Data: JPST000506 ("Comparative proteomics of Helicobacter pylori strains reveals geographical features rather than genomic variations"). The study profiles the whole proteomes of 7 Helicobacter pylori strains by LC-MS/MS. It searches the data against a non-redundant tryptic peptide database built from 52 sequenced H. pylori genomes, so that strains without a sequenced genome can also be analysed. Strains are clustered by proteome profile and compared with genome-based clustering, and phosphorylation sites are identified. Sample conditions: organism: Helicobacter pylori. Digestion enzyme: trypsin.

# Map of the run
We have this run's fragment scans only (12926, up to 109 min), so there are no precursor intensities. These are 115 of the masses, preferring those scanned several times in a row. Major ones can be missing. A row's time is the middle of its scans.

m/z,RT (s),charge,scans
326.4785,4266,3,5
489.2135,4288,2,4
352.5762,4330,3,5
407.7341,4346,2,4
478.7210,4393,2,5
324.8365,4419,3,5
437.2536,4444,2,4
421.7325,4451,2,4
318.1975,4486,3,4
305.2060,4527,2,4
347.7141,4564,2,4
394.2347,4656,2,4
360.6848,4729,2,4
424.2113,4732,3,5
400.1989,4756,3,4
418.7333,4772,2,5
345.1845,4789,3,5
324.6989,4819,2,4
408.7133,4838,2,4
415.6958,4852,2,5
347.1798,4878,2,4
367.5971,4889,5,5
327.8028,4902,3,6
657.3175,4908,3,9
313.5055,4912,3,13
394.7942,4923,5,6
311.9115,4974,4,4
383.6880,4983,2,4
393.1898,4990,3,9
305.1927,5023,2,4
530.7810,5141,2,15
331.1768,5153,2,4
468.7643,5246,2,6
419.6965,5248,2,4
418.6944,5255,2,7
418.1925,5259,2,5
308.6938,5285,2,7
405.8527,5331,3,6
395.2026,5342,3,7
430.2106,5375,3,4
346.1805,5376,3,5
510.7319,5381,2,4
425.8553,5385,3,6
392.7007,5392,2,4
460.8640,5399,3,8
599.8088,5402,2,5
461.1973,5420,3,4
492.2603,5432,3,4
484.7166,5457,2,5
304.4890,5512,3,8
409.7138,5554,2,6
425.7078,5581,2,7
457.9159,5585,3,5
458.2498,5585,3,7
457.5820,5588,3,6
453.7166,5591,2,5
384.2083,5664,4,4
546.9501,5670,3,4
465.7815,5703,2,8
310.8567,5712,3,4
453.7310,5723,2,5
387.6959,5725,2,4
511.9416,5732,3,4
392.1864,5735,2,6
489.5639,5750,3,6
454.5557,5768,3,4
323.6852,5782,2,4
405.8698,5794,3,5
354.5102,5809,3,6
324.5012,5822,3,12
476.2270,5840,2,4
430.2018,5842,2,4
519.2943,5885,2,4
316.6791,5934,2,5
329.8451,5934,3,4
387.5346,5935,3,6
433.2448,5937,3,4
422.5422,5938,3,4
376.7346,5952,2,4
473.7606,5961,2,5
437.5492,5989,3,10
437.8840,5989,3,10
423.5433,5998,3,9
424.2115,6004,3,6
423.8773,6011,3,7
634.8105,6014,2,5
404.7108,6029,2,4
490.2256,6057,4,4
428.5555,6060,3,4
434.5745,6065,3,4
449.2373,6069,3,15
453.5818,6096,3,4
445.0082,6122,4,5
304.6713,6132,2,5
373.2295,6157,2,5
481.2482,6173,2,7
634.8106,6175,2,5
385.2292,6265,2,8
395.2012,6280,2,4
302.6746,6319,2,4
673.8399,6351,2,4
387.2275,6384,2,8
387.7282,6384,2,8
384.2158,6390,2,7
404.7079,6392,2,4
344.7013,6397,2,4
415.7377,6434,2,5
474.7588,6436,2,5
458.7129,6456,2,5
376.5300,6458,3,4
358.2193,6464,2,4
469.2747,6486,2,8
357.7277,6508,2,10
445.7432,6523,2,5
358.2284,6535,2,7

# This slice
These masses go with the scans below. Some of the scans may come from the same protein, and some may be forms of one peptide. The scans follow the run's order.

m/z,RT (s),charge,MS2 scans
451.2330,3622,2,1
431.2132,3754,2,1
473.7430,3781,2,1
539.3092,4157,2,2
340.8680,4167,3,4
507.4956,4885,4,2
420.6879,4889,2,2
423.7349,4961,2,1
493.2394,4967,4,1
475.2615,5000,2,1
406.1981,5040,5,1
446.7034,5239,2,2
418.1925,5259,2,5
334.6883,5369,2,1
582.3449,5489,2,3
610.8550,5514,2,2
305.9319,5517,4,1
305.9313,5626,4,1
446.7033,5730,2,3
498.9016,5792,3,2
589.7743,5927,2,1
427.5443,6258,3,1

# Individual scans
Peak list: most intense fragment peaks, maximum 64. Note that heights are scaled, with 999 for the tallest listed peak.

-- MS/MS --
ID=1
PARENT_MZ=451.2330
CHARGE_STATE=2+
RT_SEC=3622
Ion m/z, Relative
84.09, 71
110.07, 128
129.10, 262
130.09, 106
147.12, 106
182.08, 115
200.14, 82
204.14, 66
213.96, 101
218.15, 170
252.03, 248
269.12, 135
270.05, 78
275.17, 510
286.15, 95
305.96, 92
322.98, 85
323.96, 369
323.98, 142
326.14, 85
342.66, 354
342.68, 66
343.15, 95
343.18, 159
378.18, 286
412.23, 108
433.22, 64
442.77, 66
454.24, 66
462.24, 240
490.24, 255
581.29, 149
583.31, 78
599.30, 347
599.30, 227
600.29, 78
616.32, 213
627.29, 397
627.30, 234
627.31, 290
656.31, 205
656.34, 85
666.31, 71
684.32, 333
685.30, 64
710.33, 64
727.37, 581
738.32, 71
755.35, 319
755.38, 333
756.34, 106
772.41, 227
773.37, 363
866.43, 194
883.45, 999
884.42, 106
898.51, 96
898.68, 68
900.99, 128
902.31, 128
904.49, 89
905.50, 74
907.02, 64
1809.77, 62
Proposed peptide: ERGFHGAK (99%)
Labelled peaks:
| m/z | ion |
|---|---|
| 218.15 | y2 +AK |
| 275.17 | y3 +G |
| 412.23 | y4 +H |
| 616.32 | y6 +GF |
| 772.41 | y7 +R |
| 286.15 | b2 +ER |
| 343.18 | b3 +G |
| 490.24 | b4 +F |
| 627.30 | b5 +H |
| 684.32 | b6 +G |
| 342.66 | b6^2 |
| 755.35 | b7 +A |
| 378.18 | b7^2 |
| 129.10 | y1-H2O |
| 130.09 | y1-NH3 |
| 200.14 | y2-H2O |
| 599.30 | y6-NH3 |
| 269.12 | b2-NH3 |
| 326.14 | b3-NH3 |
| 666.31 | b6-H2O |
| 738.32 | b7-NH3 |
| 462.24 | a4 |
| 599.30 | a5 |
| 110.07 | imm(H) |

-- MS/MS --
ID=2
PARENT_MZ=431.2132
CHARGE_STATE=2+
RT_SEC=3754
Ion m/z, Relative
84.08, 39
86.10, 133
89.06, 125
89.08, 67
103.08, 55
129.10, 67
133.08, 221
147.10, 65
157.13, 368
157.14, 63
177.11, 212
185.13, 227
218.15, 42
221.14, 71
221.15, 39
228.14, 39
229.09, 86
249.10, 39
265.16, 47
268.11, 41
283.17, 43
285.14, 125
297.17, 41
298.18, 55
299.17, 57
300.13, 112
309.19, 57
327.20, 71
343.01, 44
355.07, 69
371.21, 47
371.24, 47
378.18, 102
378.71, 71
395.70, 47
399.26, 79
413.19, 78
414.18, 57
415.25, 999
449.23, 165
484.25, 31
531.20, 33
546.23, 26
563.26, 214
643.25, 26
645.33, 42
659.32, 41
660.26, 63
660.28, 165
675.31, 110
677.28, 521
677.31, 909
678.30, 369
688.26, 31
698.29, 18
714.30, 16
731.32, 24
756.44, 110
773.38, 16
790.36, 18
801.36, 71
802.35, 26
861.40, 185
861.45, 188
Proposed peptide: AINNAC[+57.0215]AK (99%)
Labelled peaks:
| m/z | ion |
|---|---|
| 218.15 | y2 +AK |
| 378.18 | y3 +C[+57.0215] |
| 449.23 | y4 +A |
| 563.26 | y5 +N |
| 677.31 | y6 +N |
| 395.70 | y7^2 +I |
| 185.13 | b2 +AI |
| 299.17 | b3 +N |
| 484.25 | b5 +NA |
| 129.10 | y1-H2O |
| 546.23 | y5-NH3 |
| 660.28 | y6-NH3 |
| 773.38 | y7-NH3 |
| 698.29 | b7-NH3 |
| 300.13 | NNA internal |
| 84.08 | imm(K-NH3) |
| 86.10 | imm(L/I) |

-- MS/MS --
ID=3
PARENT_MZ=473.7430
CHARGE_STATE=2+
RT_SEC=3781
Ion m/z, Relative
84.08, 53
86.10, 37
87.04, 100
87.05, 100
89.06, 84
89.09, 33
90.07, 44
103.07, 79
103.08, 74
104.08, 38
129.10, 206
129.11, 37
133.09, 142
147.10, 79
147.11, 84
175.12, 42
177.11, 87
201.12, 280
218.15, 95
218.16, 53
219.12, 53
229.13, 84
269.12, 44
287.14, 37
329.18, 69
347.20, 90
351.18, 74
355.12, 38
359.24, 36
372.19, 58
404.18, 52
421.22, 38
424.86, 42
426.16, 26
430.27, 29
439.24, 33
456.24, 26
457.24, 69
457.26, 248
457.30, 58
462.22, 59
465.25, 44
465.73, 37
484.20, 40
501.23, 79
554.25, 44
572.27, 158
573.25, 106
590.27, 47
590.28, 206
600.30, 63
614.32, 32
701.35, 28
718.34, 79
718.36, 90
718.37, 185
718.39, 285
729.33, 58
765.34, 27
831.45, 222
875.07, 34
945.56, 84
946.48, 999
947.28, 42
Proposed peptide: DIKQDEAK (99%)
Labelled peaks:
| m/z | ion |
|---|---|
| 147.11 | y1 +K |
| 218.15 | y2 +A |
| 347.20 | y3 +E |
| 462.22 | y4 +D |
| 590.28 | y5 +Q |
| 718.37 | y6 +K |
| 831.45 | y7 +I |
| 600.30 | b5 |
| 729.33 | b6 +E |
| 129.10 | y1-H2O |
| 329.18 | y3-H2O |
| 572.27 | y5-H2O |
| 573.25 | y5-NH3 |
| 701.35 | y6-NH3 |
| 351.18 | y6-NH3^2 |
| 201.12 | a2 |
| 946.48 | precursor |
| 372.19 | KQD internal |
| 501.23 | KQDE internal |
| 86.10 | imm(L/I) |

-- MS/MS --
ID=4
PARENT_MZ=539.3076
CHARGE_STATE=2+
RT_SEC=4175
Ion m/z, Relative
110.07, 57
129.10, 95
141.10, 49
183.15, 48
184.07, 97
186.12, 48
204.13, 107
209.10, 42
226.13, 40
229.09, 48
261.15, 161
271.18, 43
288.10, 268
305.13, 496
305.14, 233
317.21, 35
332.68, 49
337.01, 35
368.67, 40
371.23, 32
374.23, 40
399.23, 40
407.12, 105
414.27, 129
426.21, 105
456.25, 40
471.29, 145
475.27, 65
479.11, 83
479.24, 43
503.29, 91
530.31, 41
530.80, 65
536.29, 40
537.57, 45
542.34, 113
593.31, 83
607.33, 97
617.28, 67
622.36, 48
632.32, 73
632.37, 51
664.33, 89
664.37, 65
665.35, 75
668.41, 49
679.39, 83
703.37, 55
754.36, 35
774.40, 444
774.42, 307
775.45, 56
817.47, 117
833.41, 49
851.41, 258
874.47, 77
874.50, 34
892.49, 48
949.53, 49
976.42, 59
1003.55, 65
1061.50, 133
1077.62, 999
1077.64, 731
Proposed peptide: not identified

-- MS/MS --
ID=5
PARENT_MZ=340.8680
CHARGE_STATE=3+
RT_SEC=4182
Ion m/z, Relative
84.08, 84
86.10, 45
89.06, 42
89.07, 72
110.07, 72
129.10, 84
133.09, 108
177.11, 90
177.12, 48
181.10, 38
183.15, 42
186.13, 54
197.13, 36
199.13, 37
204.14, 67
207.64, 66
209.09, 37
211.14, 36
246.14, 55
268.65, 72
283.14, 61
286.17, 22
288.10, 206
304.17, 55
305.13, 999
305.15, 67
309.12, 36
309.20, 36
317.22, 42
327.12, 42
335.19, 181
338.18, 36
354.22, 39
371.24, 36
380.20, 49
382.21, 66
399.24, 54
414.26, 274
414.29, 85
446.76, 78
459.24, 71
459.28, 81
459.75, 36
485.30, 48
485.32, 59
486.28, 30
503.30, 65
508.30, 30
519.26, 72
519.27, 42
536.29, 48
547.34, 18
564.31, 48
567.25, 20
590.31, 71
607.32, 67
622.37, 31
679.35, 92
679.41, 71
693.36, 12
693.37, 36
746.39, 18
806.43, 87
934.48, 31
Proposed peptide: KGNVHAPIGK (99%)
Labelled peaks:
| m/z | ion |
|---|---|
| 204.14 | y2 +GK |
| 317.22 | y3 +I |
| 207.64 | y4^2 +P |
| 622.37 | y6 +HA |
| 446.76 | y9^2 +GNV |
| 186.13 | b2 +KG |
| 399.24 | b4 +NV |
| 536.29 | b5 +H |
| 268.65 | b5^2 |
| 607.32 | b6 +A |
| 304.17 | b6^2 |
| 129.10 | y1-H2O |
| 199.13 | y4-NH3^2 |
| 283.14 | b3-NH3 |
| 382.21 | b4-NH3 |
| 519.27 | b5-NH3 |
| 590.31 | b6-NH3 |
| 371.24 | a4 |
| 508.30 | a5 |
| 335.19 | precursor-NH3^3 |

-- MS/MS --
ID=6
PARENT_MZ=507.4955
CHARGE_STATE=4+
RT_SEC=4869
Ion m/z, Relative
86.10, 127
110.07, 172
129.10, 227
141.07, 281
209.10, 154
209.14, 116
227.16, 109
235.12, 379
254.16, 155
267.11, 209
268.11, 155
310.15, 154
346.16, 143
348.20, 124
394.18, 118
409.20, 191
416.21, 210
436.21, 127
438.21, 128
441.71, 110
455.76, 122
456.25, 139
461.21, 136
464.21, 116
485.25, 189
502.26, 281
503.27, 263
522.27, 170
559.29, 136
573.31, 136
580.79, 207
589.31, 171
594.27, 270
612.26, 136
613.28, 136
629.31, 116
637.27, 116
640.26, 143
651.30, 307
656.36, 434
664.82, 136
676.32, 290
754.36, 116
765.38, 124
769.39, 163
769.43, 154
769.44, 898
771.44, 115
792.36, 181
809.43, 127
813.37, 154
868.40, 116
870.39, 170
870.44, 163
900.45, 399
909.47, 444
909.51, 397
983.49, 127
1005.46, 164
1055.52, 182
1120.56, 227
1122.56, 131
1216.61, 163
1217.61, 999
Proposed peptide: TAHQSSPTPHIH[+57.0215]SSPTER (70%); TAHQSSPTPH[+57.0215]IHSSPTER (15%)
Labelled peaks (best match):
| m/z | ion |
|---|---|
| 502.26 | y4 |
| 676.32 | y6 +SS |
| 870.39 | y7 +H[+57.0215] |
| 983.49 | y8 +I |
| 1120.56 | y9 +H |
| 1217.61 | y10 +P |
| 310.15 | b3 +TAH |
| 438.21 | b4 +Q |
| 612.26 | b6 +SS |
| 651.30 | y11-NH3^2 |
| 594.27 | b6-H2O |
| 346.16 | b7-H2O^2 |
| 792.36 | b8-H2O |
| 754.36 | b14-H2O^2 |
| 348.20 | PHI internal |
| 629.31 | PHIH[+57.0215]S internal |
| 110.07 | imm(H) |

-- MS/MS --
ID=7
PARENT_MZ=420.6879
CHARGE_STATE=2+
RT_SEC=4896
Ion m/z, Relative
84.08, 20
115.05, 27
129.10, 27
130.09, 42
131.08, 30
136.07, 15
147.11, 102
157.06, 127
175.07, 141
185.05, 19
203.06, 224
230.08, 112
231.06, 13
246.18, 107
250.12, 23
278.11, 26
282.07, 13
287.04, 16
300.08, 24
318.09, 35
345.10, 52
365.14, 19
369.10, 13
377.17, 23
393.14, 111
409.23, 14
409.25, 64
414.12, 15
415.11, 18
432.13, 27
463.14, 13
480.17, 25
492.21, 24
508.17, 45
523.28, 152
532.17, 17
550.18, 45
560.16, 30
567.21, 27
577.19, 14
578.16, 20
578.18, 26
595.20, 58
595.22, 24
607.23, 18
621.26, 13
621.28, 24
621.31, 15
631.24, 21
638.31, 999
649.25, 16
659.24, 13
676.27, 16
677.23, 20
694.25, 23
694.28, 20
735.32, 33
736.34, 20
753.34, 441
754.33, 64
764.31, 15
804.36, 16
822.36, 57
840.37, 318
Proposed peptide: SDDNYVK (99%)
Labelled peaks:
| m/z | ion |
|---|---|
| 147.11 | y1 +K |
| 246.18 | y2 +V |
| 409.25 | y3 +Y |
| 523.28 | y4 +N |
| 638.31 | y5 +D |
| 753.34 | y6 +D |
| 377.17 | y6^2 |
| 203.06 | b2 +SD |
| 318.09 | b3 +D |
| 432.13 | b4 +N |
| 595.20 | b5 +Y |
| 694.25 | b6 +V |
| 130.09 | y1-NH3 |
| 621.28 | y5-NH3 |
| 735.32 | y6-H2O |
| 185.05 | b2-H2O |
| 300.08 | b3-H2O |
| 414.12 | b4-H2O |
| 415.11 | b4-NH3 |
| 577.19 | b5-H2O |
| 578.16 | b5-NH3 |
| 677.23 | b6-NH3 |
| 175.07 | a2 |
| 840.37 | precursor |
| 230.08 | DN internal |
| 250.12 | NY-CO internal |
| 278.11 | NY internal |
| 345.10 | DDN internal |
| 393.14 | DNY internal |
| 492.21 | DNYV internal |
| 508.17 | DDNY internal |
| 136.07 | imm(Y) |

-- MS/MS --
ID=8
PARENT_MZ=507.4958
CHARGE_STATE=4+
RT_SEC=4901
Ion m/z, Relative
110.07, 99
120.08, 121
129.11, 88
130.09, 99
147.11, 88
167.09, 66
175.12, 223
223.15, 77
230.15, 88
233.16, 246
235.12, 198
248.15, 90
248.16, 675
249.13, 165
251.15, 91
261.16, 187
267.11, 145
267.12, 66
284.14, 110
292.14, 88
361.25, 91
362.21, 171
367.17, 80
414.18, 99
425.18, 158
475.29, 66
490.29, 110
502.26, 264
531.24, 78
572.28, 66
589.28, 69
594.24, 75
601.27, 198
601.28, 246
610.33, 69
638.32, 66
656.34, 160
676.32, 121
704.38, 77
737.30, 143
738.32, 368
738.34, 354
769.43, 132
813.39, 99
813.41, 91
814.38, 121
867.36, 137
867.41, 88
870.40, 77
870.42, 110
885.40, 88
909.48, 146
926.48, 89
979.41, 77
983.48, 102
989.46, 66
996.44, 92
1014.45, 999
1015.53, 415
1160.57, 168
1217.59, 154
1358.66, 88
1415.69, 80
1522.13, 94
Proposed peptide: [+57.0215]-TAHQSSPTPHIHSSPTER (20%); TAH[+57.0215]QSSPTPHIHSSPTER (10%)
Labelled peaks (best match):
| m/z | ion |
|---|---|
| 175.12 | y1 +R |
| 502.26 | y4 +PTE |
| 676.32 | y6 +SS |
| 813.39 | y7 +H |
| 926.48 | y8 +I |
| 1160.57 | y10 +PH |
| 1358.66 | y12 +PT |
| 367.17 | b3 +[+57.0215]-TAH |
| 867.41 | b8 |
| 572.28 | y10-NH3^2 |
| 110.07 | imm(H) |

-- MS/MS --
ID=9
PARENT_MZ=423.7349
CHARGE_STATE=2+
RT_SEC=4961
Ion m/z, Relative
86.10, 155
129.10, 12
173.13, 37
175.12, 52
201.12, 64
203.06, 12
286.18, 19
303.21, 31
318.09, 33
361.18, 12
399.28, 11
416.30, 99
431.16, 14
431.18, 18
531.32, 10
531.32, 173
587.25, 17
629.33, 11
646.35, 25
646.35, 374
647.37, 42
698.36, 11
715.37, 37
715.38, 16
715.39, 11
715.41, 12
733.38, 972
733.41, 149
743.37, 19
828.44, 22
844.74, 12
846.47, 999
Proposed peptide: ISDDIKR (99%)
Labelled peaks:
| m/z | ion |
|---|---|
| 175.12 | y1 +R |
| 303.21 | y2 +K |
| 416.30 | y3 +I |
| 531.32 | y4 +D |
| 646.35 | y5 +D |
| 733.38 | y6 +S |
| 201.12 | b2 +IS |
| 431.18 | b4 +DD |
| 286.18 | y2-NH3 |
| 399.28 | y3-NH3 |
| 629.33 | y5-NH3 |
| 715.38 | y6-H2O |
| 173.13 | a2 |
| 846.47 | precursor |
| 318.09 | SDD internal |

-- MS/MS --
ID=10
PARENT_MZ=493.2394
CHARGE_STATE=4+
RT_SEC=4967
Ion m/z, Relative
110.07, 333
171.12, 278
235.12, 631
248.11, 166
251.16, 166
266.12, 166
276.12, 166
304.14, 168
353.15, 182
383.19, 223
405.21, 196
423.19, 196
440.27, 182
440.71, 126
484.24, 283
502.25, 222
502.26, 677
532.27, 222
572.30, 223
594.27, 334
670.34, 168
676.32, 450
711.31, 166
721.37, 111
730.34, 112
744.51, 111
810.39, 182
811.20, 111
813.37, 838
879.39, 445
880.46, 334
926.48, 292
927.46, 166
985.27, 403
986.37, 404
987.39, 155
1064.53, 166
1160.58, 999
Proposed peptide: TAHQSSPTPHIHSSPTER (90%)
Labelled peaks:
| m/z | ion |
|---|---|
| 405.21 | y3 +TER |
| 502.26 | y4 +P |
| 676.32 | y6 +SS |
| 813.37 | y7 +H |
| 926.48 | y8 +I |
| 532.27 | y9^2 +H |
| 1160.58 | y10 +P |
| 810.39 | b8 |
| 594.27 | b6-H2O |
| 266.12 | HQ internal |
| 353.15 | HQS internal |
| 383.19 | SPTP internal |
| 110.07 | imm(H) |

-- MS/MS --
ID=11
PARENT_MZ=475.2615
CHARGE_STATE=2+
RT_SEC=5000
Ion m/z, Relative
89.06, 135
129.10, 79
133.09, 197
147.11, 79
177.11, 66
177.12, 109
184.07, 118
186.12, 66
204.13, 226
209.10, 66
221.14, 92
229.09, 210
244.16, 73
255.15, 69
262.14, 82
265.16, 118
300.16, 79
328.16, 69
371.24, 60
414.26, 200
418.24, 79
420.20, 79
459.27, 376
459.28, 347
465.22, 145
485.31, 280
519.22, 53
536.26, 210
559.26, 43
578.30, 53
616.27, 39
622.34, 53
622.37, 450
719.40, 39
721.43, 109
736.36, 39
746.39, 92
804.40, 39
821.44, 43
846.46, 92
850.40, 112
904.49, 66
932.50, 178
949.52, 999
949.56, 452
Against scan 5, this peptide measures about 71.07 Da lighter. Shared peaks include that scan's y2 and y6. Shifted by that mass: scan 5's b4 to 328.16 (b3 here), b5 to 465.22 (b4 here), b6 to 536.26 (b5 here).
Proposed peptide: [+57.0215]-GNVHAPIGK (85%)
Labelled peaks:
| m/z | ion |
|---|---|
| 147.11 | y1 +K |
| 204.13 | y2 +G |
| 414.26 | y4 +PI |
| 485.31 | y5 +A |
| 622.37 | y6 +H |
| 721.43 | y7 +V |
| 418.24 | y8^2 +N |
| 229.09 | b2 +[+57.0215]-GN |
| 328.16 | b3 +V |
| 465.22 | b4 +H |
| 536.26 | b5 +A |
| 746.39 | b7 +PI |
| 129.10 | y1-H2O |
| 186.12 | y2-H2O |
| 519.22 | b5-NH3 |
| 616.27 | b6-NH3 |
| 949.52 | precursor |

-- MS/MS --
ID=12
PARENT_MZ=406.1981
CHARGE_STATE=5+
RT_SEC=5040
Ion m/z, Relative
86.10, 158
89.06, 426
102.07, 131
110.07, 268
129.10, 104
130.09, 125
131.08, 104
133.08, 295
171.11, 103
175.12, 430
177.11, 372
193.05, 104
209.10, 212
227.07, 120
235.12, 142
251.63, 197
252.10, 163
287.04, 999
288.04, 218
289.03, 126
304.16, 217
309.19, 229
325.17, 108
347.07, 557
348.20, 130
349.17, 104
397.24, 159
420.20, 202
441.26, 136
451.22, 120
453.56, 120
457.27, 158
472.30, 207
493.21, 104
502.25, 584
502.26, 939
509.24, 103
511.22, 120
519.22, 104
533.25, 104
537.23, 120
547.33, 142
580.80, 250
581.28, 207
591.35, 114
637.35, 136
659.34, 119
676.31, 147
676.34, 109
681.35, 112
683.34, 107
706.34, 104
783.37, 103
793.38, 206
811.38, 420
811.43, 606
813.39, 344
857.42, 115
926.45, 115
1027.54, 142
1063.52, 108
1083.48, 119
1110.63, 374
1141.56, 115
Proposed peptide: [+57.0215]-TAHQSSPTPHIHSSPTER (25%); TAH[+57.0215]QSSPTPHIHSSPTER (10%)
Labelled peaks (best match):
| m/z | ion |
|---|---|
| 175.12 | y1 +R |
| 304.16 | y2 +E |
| 502.26 | y4 +PT |
| 251.63 | y4^2 |
| 676.31 | y6 +SS |
| 813.39 | y7 +H |
| 926.45 | y8 +I |
| 1063.52 | y9 +H |
| 580.80 | y10^2 +P |
| 676.34 | b12^2 |
| 451.22 | b12^3 |
| 509.24 | b14^3 +SS |
| 349.17 | b3-H2O |
| 1083.48 | b10-H2O |
| 131.08 | a1 |
| 348.20 | PHI internal |
| 86.10 | imm(L/I) |
| 110.07 | imm(H) |

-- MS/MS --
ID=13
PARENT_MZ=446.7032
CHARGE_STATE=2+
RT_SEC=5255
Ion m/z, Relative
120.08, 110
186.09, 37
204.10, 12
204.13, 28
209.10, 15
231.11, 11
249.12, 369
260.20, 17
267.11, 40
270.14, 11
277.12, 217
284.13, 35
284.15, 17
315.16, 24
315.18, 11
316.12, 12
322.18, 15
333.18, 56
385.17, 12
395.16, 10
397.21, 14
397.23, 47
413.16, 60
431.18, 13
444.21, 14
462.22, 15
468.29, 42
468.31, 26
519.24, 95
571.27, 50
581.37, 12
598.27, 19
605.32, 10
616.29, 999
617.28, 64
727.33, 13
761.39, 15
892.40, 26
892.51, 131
Proposed peptide: FEPGEEK[+57.0215] (50%); FEPGEE[+57.0215]K (10%)
Labelled peaks (best match):
| m/z | ion |
|---|---|
| 204.13 | y1 +K[+57.0215] |
| 333.18 | y2 +E |
| 462.22 | y3 +E |
| 519.24 | y4 +G |
| 616.29 | y5 +P |
| 277.12 | b2 +FE |
| 315.16 | y2-H2O |
| 444.21 | y3-H2O |
| 598.27 | y5-H2O |
| 727.33 | y6-H2O |
| 249.12 | a2 |
| 892.40 | precursor |
| 316.12 | GEE internal |
| 413.16 | EPGE internal |
| 120.08 | imm(F) |

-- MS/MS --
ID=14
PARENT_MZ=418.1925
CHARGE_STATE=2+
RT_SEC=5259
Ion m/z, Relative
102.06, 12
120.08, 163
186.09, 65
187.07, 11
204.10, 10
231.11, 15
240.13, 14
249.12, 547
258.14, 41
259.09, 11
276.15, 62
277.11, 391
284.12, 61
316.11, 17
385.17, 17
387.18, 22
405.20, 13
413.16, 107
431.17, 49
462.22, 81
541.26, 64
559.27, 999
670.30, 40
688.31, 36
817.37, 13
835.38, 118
Proposed peptide: FEPGEEK (99%)
Labelled peaks:
| m/z | ion |
|---|---|
| 276.15 | y2 +EK |
| 405.20 | y3 +E |
| 462.22 | y4 +G |
| 559.27 | y5 +P |
| 688.31 | y6 +E |
| 277.11 | b2 +FE |
| 258.14 | y2-H2O |
| 387.18 | y3-H2O |
| 541.26 | y5-H2O |
| 670.30 | y6-H2O |
| 249.12 | a2 |
| 835.38 | precursor |
| 187.07 | GE internal |
| 259.09 | EE internal |
| 284.12 | EPG internal |
| 316.11 | GEE internal |
| 413.16 | EPGE internal |
| 102.06 | imm(E) |
| 120.08 | imm(F) |

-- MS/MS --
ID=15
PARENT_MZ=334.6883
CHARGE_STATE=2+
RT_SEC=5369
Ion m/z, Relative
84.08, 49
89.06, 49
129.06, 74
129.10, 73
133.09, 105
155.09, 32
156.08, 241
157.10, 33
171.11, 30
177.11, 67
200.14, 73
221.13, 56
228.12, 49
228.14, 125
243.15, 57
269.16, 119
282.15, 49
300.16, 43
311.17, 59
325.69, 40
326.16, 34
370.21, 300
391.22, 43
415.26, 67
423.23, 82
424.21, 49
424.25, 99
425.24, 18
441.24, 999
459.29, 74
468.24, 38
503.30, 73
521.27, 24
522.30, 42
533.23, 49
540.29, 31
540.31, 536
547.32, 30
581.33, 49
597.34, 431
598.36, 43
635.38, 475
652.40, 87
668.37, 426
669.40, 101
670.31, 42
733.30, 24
Proposed peptide: AGVATIH (99%)
Labelled peaks:
| m/z | ion |
|---|---|
| 156.08 | y1 +H |
| 269.16 | y2 +I |
| 370.21 | y3 +T |
| 441.24 | y4 +A |
| 221.13 | y4^2 |
| 540.31 | y5 +V |
| 597.34 | y6 +G |
| 129.06 | b2 +AG |
| 228.14 | b3 +V |
| 423.23 | y4-H2O |
| 522.30 | y5-H2O |
| 668.37 | precursor |
| 129.10 | GV-CO internal |
| 157.10 | GV internal |
| 171.11 | VA internal |

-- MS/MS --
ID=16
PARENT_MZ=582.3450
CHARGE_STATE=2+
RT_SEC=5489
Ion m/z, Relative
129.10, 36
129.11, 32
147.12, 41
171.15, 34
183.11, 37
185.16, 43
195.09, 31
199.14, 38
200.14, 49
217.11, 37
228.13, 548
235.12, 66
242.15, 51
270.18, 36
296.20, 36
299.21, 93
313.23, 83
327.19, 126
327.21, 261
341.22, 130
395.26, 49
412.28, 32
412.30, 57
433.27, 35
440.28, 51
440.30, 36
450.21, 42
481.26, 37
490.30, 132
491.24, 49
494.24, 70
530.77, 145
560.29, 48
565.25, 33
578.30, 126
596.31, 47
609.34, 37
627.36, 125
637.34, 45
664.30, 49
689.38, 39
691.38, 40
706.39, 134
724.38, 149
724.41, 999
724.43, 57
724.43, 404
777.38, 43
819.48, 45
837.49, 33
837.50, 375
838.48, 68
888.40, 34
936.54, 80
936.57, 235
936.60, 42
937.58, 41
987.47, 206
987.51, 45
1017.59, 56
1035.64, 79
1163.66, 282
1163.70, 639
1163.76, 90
Proposed peptide: GAVVLPHGTGKK (99%)
Labelled peaks:
| m/z | ion |
|---|---|
| 147.12 | y1 +K |
| 433.27 | y4 +TGK |
| 490.30 | y5 +G |
| 627.36 | y6 +H |
| 724.41 | y7 +P |
| 837.49 | y8 +L |
| 936.57 | y9 +V |
| 1035.64 | y10 +V |
| 228.13 | b3 +GAV |
| 327.21 | b4 +V |
| 440.28 | b5 +L |
| 1017.59 | b11 |
| 129.10 | y1-H2O |
| 609.34 | y6-H2O |
| 706.39 | y7-H2O |
| 819.48 | y8-H2O |
| 200.14 | a3 |
| 299.21 | a4 |
| 270.18 | AVV internal |
| 450.21 | PHGTG internal |

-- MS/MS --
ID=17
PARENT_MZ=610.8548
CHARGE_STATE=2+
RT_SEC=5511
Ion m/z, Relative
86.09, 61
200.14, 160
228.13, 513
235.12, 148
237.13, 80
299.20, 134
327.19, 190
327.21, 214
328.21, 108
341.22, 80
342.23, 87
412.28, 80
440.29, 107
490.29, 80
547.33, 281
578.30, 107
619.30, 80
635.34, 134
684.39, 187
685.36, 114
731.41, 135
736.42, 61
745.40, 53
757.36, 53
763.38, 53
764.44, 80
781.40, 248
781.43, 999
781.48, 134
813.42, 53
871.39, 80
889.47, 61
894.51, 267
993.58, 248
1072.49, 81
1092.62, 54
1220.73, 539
Relative to scan 16, this peptide measures about 57.02 Da heavier. Recurring here: that scan's b3, b5 and y5. Shifted by that mass: that scan's y6 to 684.39, y7 to 781.43, y8 to 894.51, y9 to 993.58.
Proposed peptide: GAVVLPH[+57.0215]GTGKK (65%); GAVVLPHGTGK[+57.0215]K (10%)
Labelled peaks (best match):
| m/z | ion |
|---|---|
| 490.29 | y5 |
| 684.39 | y6 +H[+57.0215] |
| 781.43 | y7 +P |
| 894.51 | y8 +L |
| 993.58 | y9 +V |
| 1092.62 | y10 +V |
| 228.13 | b3 +GAV |
| 440.29 | b5 +VL |
| 731.41 | b7 +PH[+57.0215] |
| 889.47 | b9 +GT |
| 200.14 | a3 |

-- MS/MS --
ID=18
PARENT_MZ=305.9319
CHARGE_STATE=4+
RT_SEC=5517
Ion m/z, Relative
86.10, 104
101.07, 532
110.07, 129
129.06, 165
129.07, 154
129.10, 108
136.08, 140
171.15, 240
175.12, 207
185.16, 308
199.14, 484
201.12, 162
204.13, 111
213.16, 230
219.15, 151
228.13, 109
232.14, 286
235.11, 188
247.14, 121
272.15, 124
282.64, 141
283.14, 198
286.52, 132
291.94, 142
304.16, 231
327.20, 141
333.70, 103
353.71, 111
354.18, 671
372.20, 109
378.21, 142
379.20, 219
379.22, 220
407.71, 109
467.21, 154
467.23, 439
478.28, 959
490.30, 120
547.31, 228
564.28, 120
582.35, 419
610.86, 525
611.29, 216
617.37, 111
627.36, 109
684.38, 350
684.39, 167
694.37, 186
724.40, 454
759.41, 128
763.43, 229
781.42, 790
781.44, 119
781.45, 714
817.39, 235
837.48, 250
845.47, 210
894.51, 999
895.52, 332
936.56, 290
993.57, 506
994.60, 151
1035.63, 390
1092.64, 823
Proposed peptide: GAVVLPHGTGK[+57.0215]K (45%); GAVVLPH[+57.0215]GTGKK (15%); GAVVLPHGTGKK[+57.0215] (10%)
Labelled peaks (best match):
| m/z | ion |
|---|---|
| 490.30 | y4 |
| 547.31 | y5 +G |
| 684.38 | y6 +H |
| 781.44 | y7 +P |
| 894.51 | y8 +L |
| 993.57 | y9 +V |
| 1092.64 | y10 +V |
| 582.35 | y11^2 +A |
| 129.06 | b2 +GA |
| 228.13 | b3 +V |
| 327.20 | b4 +V |
| 763.43 | y7-H2O |
| 101.07 | a2 |
| 610.86 | precursor^2 |
| 86.10 | imm(L/I) |
| 110.07 | imm(H) |

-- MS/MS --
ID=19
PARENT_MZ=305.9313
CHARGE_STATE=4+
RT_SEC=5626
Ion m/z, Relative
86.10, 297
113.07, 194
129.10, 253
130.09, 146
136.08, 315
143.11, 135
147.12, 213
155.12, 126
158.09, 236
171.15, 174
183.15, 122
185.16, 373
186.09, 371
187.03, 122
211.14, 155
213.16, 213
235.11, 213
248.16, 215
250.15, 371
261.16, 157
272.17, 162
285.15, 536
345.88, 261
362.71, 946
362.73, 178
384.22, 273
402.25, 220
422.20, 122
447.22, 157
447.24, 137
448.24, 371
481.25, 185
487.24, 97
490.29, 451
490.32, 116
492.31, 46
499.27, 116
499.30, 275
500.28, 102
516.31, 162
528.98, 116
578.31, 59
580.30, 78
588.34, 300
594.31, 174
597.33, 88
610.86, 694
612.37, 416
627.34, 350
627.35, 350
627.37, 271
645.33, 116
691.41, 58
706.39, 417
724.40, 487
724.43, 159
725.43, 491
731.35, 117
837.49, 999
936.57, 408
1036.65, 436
Relative to scan 16, the neutral mass is about 57.02 Da heavier. Recurring here: scan 16's y5, y6, y7, y8 and y9. Shifted by that mass: scan 16's b3 to 285.15, b4 to 384.22.
Proposed peptide: [+57.0215]-GAVVLPHGTGKK (70%)
Labelled peaks:
| m/z | ion |
|---|---|
| 490.29 | y5 |
| 627.35 | y6 +H |
| 724.40 | y7 +P |
| 362.71 | y7^2 |
| 837.49 | y8 +L |
| 936.57 | y9 +V |
| 345.88 | y10^3 +V |
| 186.09 | b2 +[+57.0215]-GA |
| 285.15 | b3 +V |
| 384.22 | b4 +V |
| 129.10 | y1-H2O |
| 706.39 | y7-H2O |
| 158.09 | a2 |
| 610.86 | precursor^2 |

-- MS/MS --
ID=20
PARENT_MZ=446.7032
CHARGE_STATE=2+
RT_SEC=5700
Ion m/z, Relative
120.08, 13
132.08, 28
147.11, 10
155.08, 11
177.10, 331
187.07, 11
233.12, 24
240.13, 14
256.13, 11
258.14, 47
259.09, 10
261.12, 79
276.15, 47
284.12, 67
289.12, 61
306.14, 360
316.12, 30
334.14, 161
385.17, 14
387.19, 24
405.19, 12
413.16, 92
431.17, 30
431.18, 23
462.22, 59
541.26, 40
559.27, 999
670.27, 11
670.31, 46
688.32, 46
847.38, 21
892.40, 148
Compared with scan 14, the neutral mass is about 57.02 Da heavier. Shared peaks include scan 14's y2, y3, y4, y5 and y6. Shifted by that mass: that scan's b2 to 334.14.
Proposed peptide: [+57.0215]-FEPGEEK (90%)
Labelled peaks:
| m/z | ion |
|---|---|
| 147.11 | y1 +K |
| 276.15 | y2 +E |
| 405.19 | y3 +E |
| 462.22 | y4 +G |
| 559.27 | y5 +P |
| 688.32 | y6 +E |
| 334.14 | b2 +[+57.0215]-FE |
| 431.18 | b3 +P |
| 258.14 | y2-H2O |
| 387.19 | y3-H2O |
| 541.26 | y5-H2O |
| 670.31 | y6-H2O |
| 177.10 | a1 |
| 306.14 | a2 |
| 892.40 | precursor |
| 155.08 | PG internal |
| 187.07 | GE internal |
| 284.12 | EPG internal |
| 413.16 | EPGE internal |
| 120.08 | imm(F) |

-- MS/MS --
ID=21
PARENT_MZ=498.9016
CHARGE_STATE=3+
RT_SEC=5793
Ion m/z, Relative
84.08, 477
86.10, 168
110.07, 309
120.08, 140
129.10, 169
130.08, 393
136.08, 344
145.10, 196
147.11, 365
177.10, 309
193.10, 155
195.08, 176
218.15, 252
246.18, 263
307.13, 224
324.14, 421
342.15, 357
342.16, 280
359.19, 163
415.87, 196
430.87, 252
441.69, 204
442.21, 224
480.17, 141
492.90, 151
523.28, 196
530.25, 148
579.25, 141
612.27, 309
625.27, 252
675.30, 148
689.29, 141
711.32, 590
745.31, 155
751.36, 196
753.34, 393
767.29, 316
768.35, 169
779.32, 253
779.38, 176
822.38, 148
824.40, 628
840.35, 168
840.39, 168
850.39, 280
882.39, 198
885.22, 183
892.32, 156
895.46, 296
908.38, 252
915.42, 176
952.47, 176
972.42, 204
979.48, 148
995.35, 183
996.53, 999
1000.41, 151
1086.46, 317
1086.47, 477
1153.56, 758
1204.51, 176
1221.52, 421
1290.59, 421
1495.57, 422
Against scan 7, the neutral mass is about 654.32 Da heavier. The peaks in common include scan 7's y1, y2, y4 and y6. Shifted by that mass: scan 7's b3 to 972.42 (b9 here), b4 to 1086.46 (b10 here).
Proposed peptide: GFHGAK[+57.0215]SDDNYVK (50%); [+57.0215]-GFHGAKSDDNYVK (10%); GFH[+57.0215]GAKSDDNYVK (5%)
Labelled peaks (best match):
| m/z | ion |
|---|---|
| 147.11 | y1 +K |
| 246.18 | y2 +V |
| 523.28 | y4 +NY |
| 753.34 | y6 +DD |
| 1153.56 | y10 |
| 1290.59 | y11 +H |
| 342.16 | b3 +GFH |
| 972.42 | b9 |
| 1086.46 | b10 +N |
| 625.27 | b11^2 +Y |
| 129.10 | y1-H2O |
| 130.08 | y1-NH3 |
| 822.38 | y7-H2O |
| 324.14 | b3-H2O |
| 840.35 | b8-NH3 |
| 177.10 | a2 |
| 492.90 | precursor-H2O^3 |
| 84.08 | imm(K-NH3) |
| 120.08 | imm(F) |
| 136.08 | imm(Y) |

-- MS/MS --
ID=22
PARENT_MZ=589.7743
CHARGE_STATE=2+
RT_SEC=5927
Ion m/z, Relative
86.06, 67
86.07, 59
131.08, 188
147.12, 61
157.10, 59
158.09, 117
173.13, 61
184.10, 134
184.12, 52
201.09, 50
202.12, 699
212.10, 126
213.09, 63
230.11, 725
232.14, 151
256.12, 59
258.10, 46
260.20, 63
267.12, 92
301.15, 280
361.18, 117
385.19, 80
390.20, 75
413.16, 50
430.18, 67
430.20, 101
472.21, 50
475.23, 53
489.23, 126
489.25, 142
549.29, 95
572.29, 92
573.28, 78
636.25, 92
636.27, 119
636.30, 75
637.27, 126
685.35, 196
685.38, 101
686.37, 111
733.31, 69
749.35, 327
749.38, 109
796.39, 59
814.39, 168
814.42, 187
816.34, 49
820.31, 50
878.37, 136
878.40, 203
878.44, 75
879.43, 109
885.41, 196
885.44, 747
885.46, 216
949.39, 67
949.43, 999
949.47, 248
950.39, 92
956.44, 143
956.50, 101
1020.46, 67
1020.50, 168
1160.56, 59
Proposed peptide: [+57.0215]-TAAELM[+15.9949]QEGR (60%)
Labelled peaks:
| m/z | ion |
|---|---|
| 232.14 | y2 +GR |
| 361.18 | y3 +E |
| 489.25 | y4 +Q |
| 636.27 | y5 +M[+15.9949] |
| 749.35 | y6 +L |
| 878.40 | y7 +E |
| 949.43 | y8 +A |
| 475.23 | y8^2 |
| 1020.46 | y9 +A |
| 230.11 | b2 +[+57.0215]-TA |
| 301.15 | b3 +A |
| 430.20 | b4 +E |
| 472.21 | y4-NH3 |
| 885.44 | y8-CH4SO |
| 212.10 | b2-H2O |
| 131.08 | a1 |
| 202.12 | a2 |

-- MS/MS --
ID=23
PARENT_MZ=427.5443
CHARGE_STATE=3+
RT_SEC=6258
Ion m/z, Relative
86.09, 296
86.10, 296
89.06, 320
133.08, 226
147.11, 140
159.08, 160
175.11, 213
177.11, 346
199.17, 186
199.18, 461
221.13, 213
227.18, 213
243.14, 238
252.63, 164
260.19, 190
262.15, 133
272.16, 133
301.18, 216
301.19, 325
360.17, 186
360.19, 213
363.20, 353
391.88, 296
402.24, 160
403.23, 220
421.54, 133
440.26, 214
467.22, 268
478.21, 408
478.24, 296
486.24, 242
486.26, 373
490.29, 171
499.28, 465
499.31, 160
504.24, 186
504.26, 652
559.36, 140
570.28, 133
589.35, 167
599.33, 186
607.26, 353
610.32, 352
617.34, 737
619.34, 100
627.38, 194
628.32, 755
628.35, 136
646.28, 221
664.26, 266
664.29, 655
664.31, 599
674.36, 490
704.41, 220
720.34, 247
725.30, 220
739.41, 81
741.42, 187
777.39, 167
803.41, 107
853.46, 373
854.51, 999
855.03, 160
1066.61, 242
Proposed peptide: RM[+15.9949]VTLGEDTSR (99%)
Labelled peaks:
| m/z | ion |
|---|---|
| 262.15 | y2 +SR |
| 363.20 | y3 +T |
| 478.21 | y4 +D |
| 607.26 | y5 +E |
| 664.29 | y6 +G |
| 777.39 | y7 +L |
| 504.26 | b4 |
| 252.63 | b4^2 |
| 617.34 | b5 +L |
| 674.36 | b6 +G |
| 803.41 | b7 +E |
| 646.28 | y6-H2O |
| 440.26 | b4-CH4SO |
| 486.26 | b4-H2O |
| 599.33 | b5-H2O |
| 589.35 | a5 |
| 421.54 | precursor-H2O^3 |
| 86.09 | imm(L/I) |

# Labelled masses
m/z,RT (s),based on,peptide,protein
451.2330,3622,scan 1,ERGFHGAK,ureA
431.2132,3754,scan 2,AINNAC[+57.0215]AK,ftsA
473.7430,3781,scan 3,DIKQDEAK,rplA
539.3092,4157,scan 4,unassigned,-
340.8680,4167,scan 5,KGNVHAPIGK,rplA
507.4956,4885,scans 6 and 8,TAHQSSPTPHIH[+57.0215]SSPTER (site uncertain),a variant or close relative of ftsA
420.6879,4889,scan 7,SDDNYVK,ureA
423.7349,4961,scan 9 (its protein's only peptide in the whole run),ISDDIKR,cag25 (rests on one peptide)
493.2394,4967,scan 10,TAHQSSPTPHIHSSPTER,a variant or close relative of ftsA
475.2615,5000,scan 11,[+57.0215]-GNVHAPIGK,rplA
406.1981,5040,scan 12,[+57.0215]-TAHQSSPTPHIHSSPTER (only a guess),"a variant or close relative of ftsA, if the peptide is right"
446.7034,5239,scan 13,FEPGEEK[+57.0215] (uncertain),"ureA, if the peptide is right"
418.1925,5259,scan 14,FEPGEEK,ureA
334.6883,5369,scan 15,AGVATIH,2-oxoacid:ferredoxin oxidoreductase subunit alpha (A0A293SDE7)
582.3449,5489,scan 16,GAVVLPHGTGKK,rplA
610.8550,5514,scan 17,GAVVLPH[+57.0215]GTGKK (uncertain),"rplA, if the peptide is right"
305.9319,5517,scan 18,GAVVLPHGTGK[+57.0215]K (only a guess),"rplA, if the peptide is right"
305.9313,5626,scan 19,[+57.0215]-GAVVLPHGTGKK (uncertain),"rplA, if the peptide is right"
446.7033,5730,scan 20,[+57.0215]-FEPGEEK,ureA
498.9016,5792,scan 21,GFHGAK[+57.0215]SDDNYVK (uncertain),"ureA, if the peptide is right"
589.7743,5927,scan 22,[+57.0215]-TAAELM[+15.9949]QEGR (uncertain),"ureA, if the peptide is right"
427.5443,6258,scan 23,RM[+15.9949]VTLGEDTSR,ygiC

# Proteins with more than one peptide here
- Scans 1, 7, 14 and 20: 3 peptides of Urease subunit alpha (ureA, P14916). These scans cover residues 176-182 and 220-234 of its 238 residues. Scans 13, 21 and 22 may belong here too.
- Scans 2, 6 and 10: 2 peptides of Cell division protein FtsA (ftsA, Q9ZKM3) or of its close relatives. Scans 8 and 12 may belong here too.
- Scans 3, 5, 11 and 16: 4 peptides of Large ribosomal subunit protein uL1 (rplA, P56029). These scans cover residues 62-73, 82-89 and 169-178 of its 234 residues. Scans 17, 18 and 19 may belong here too.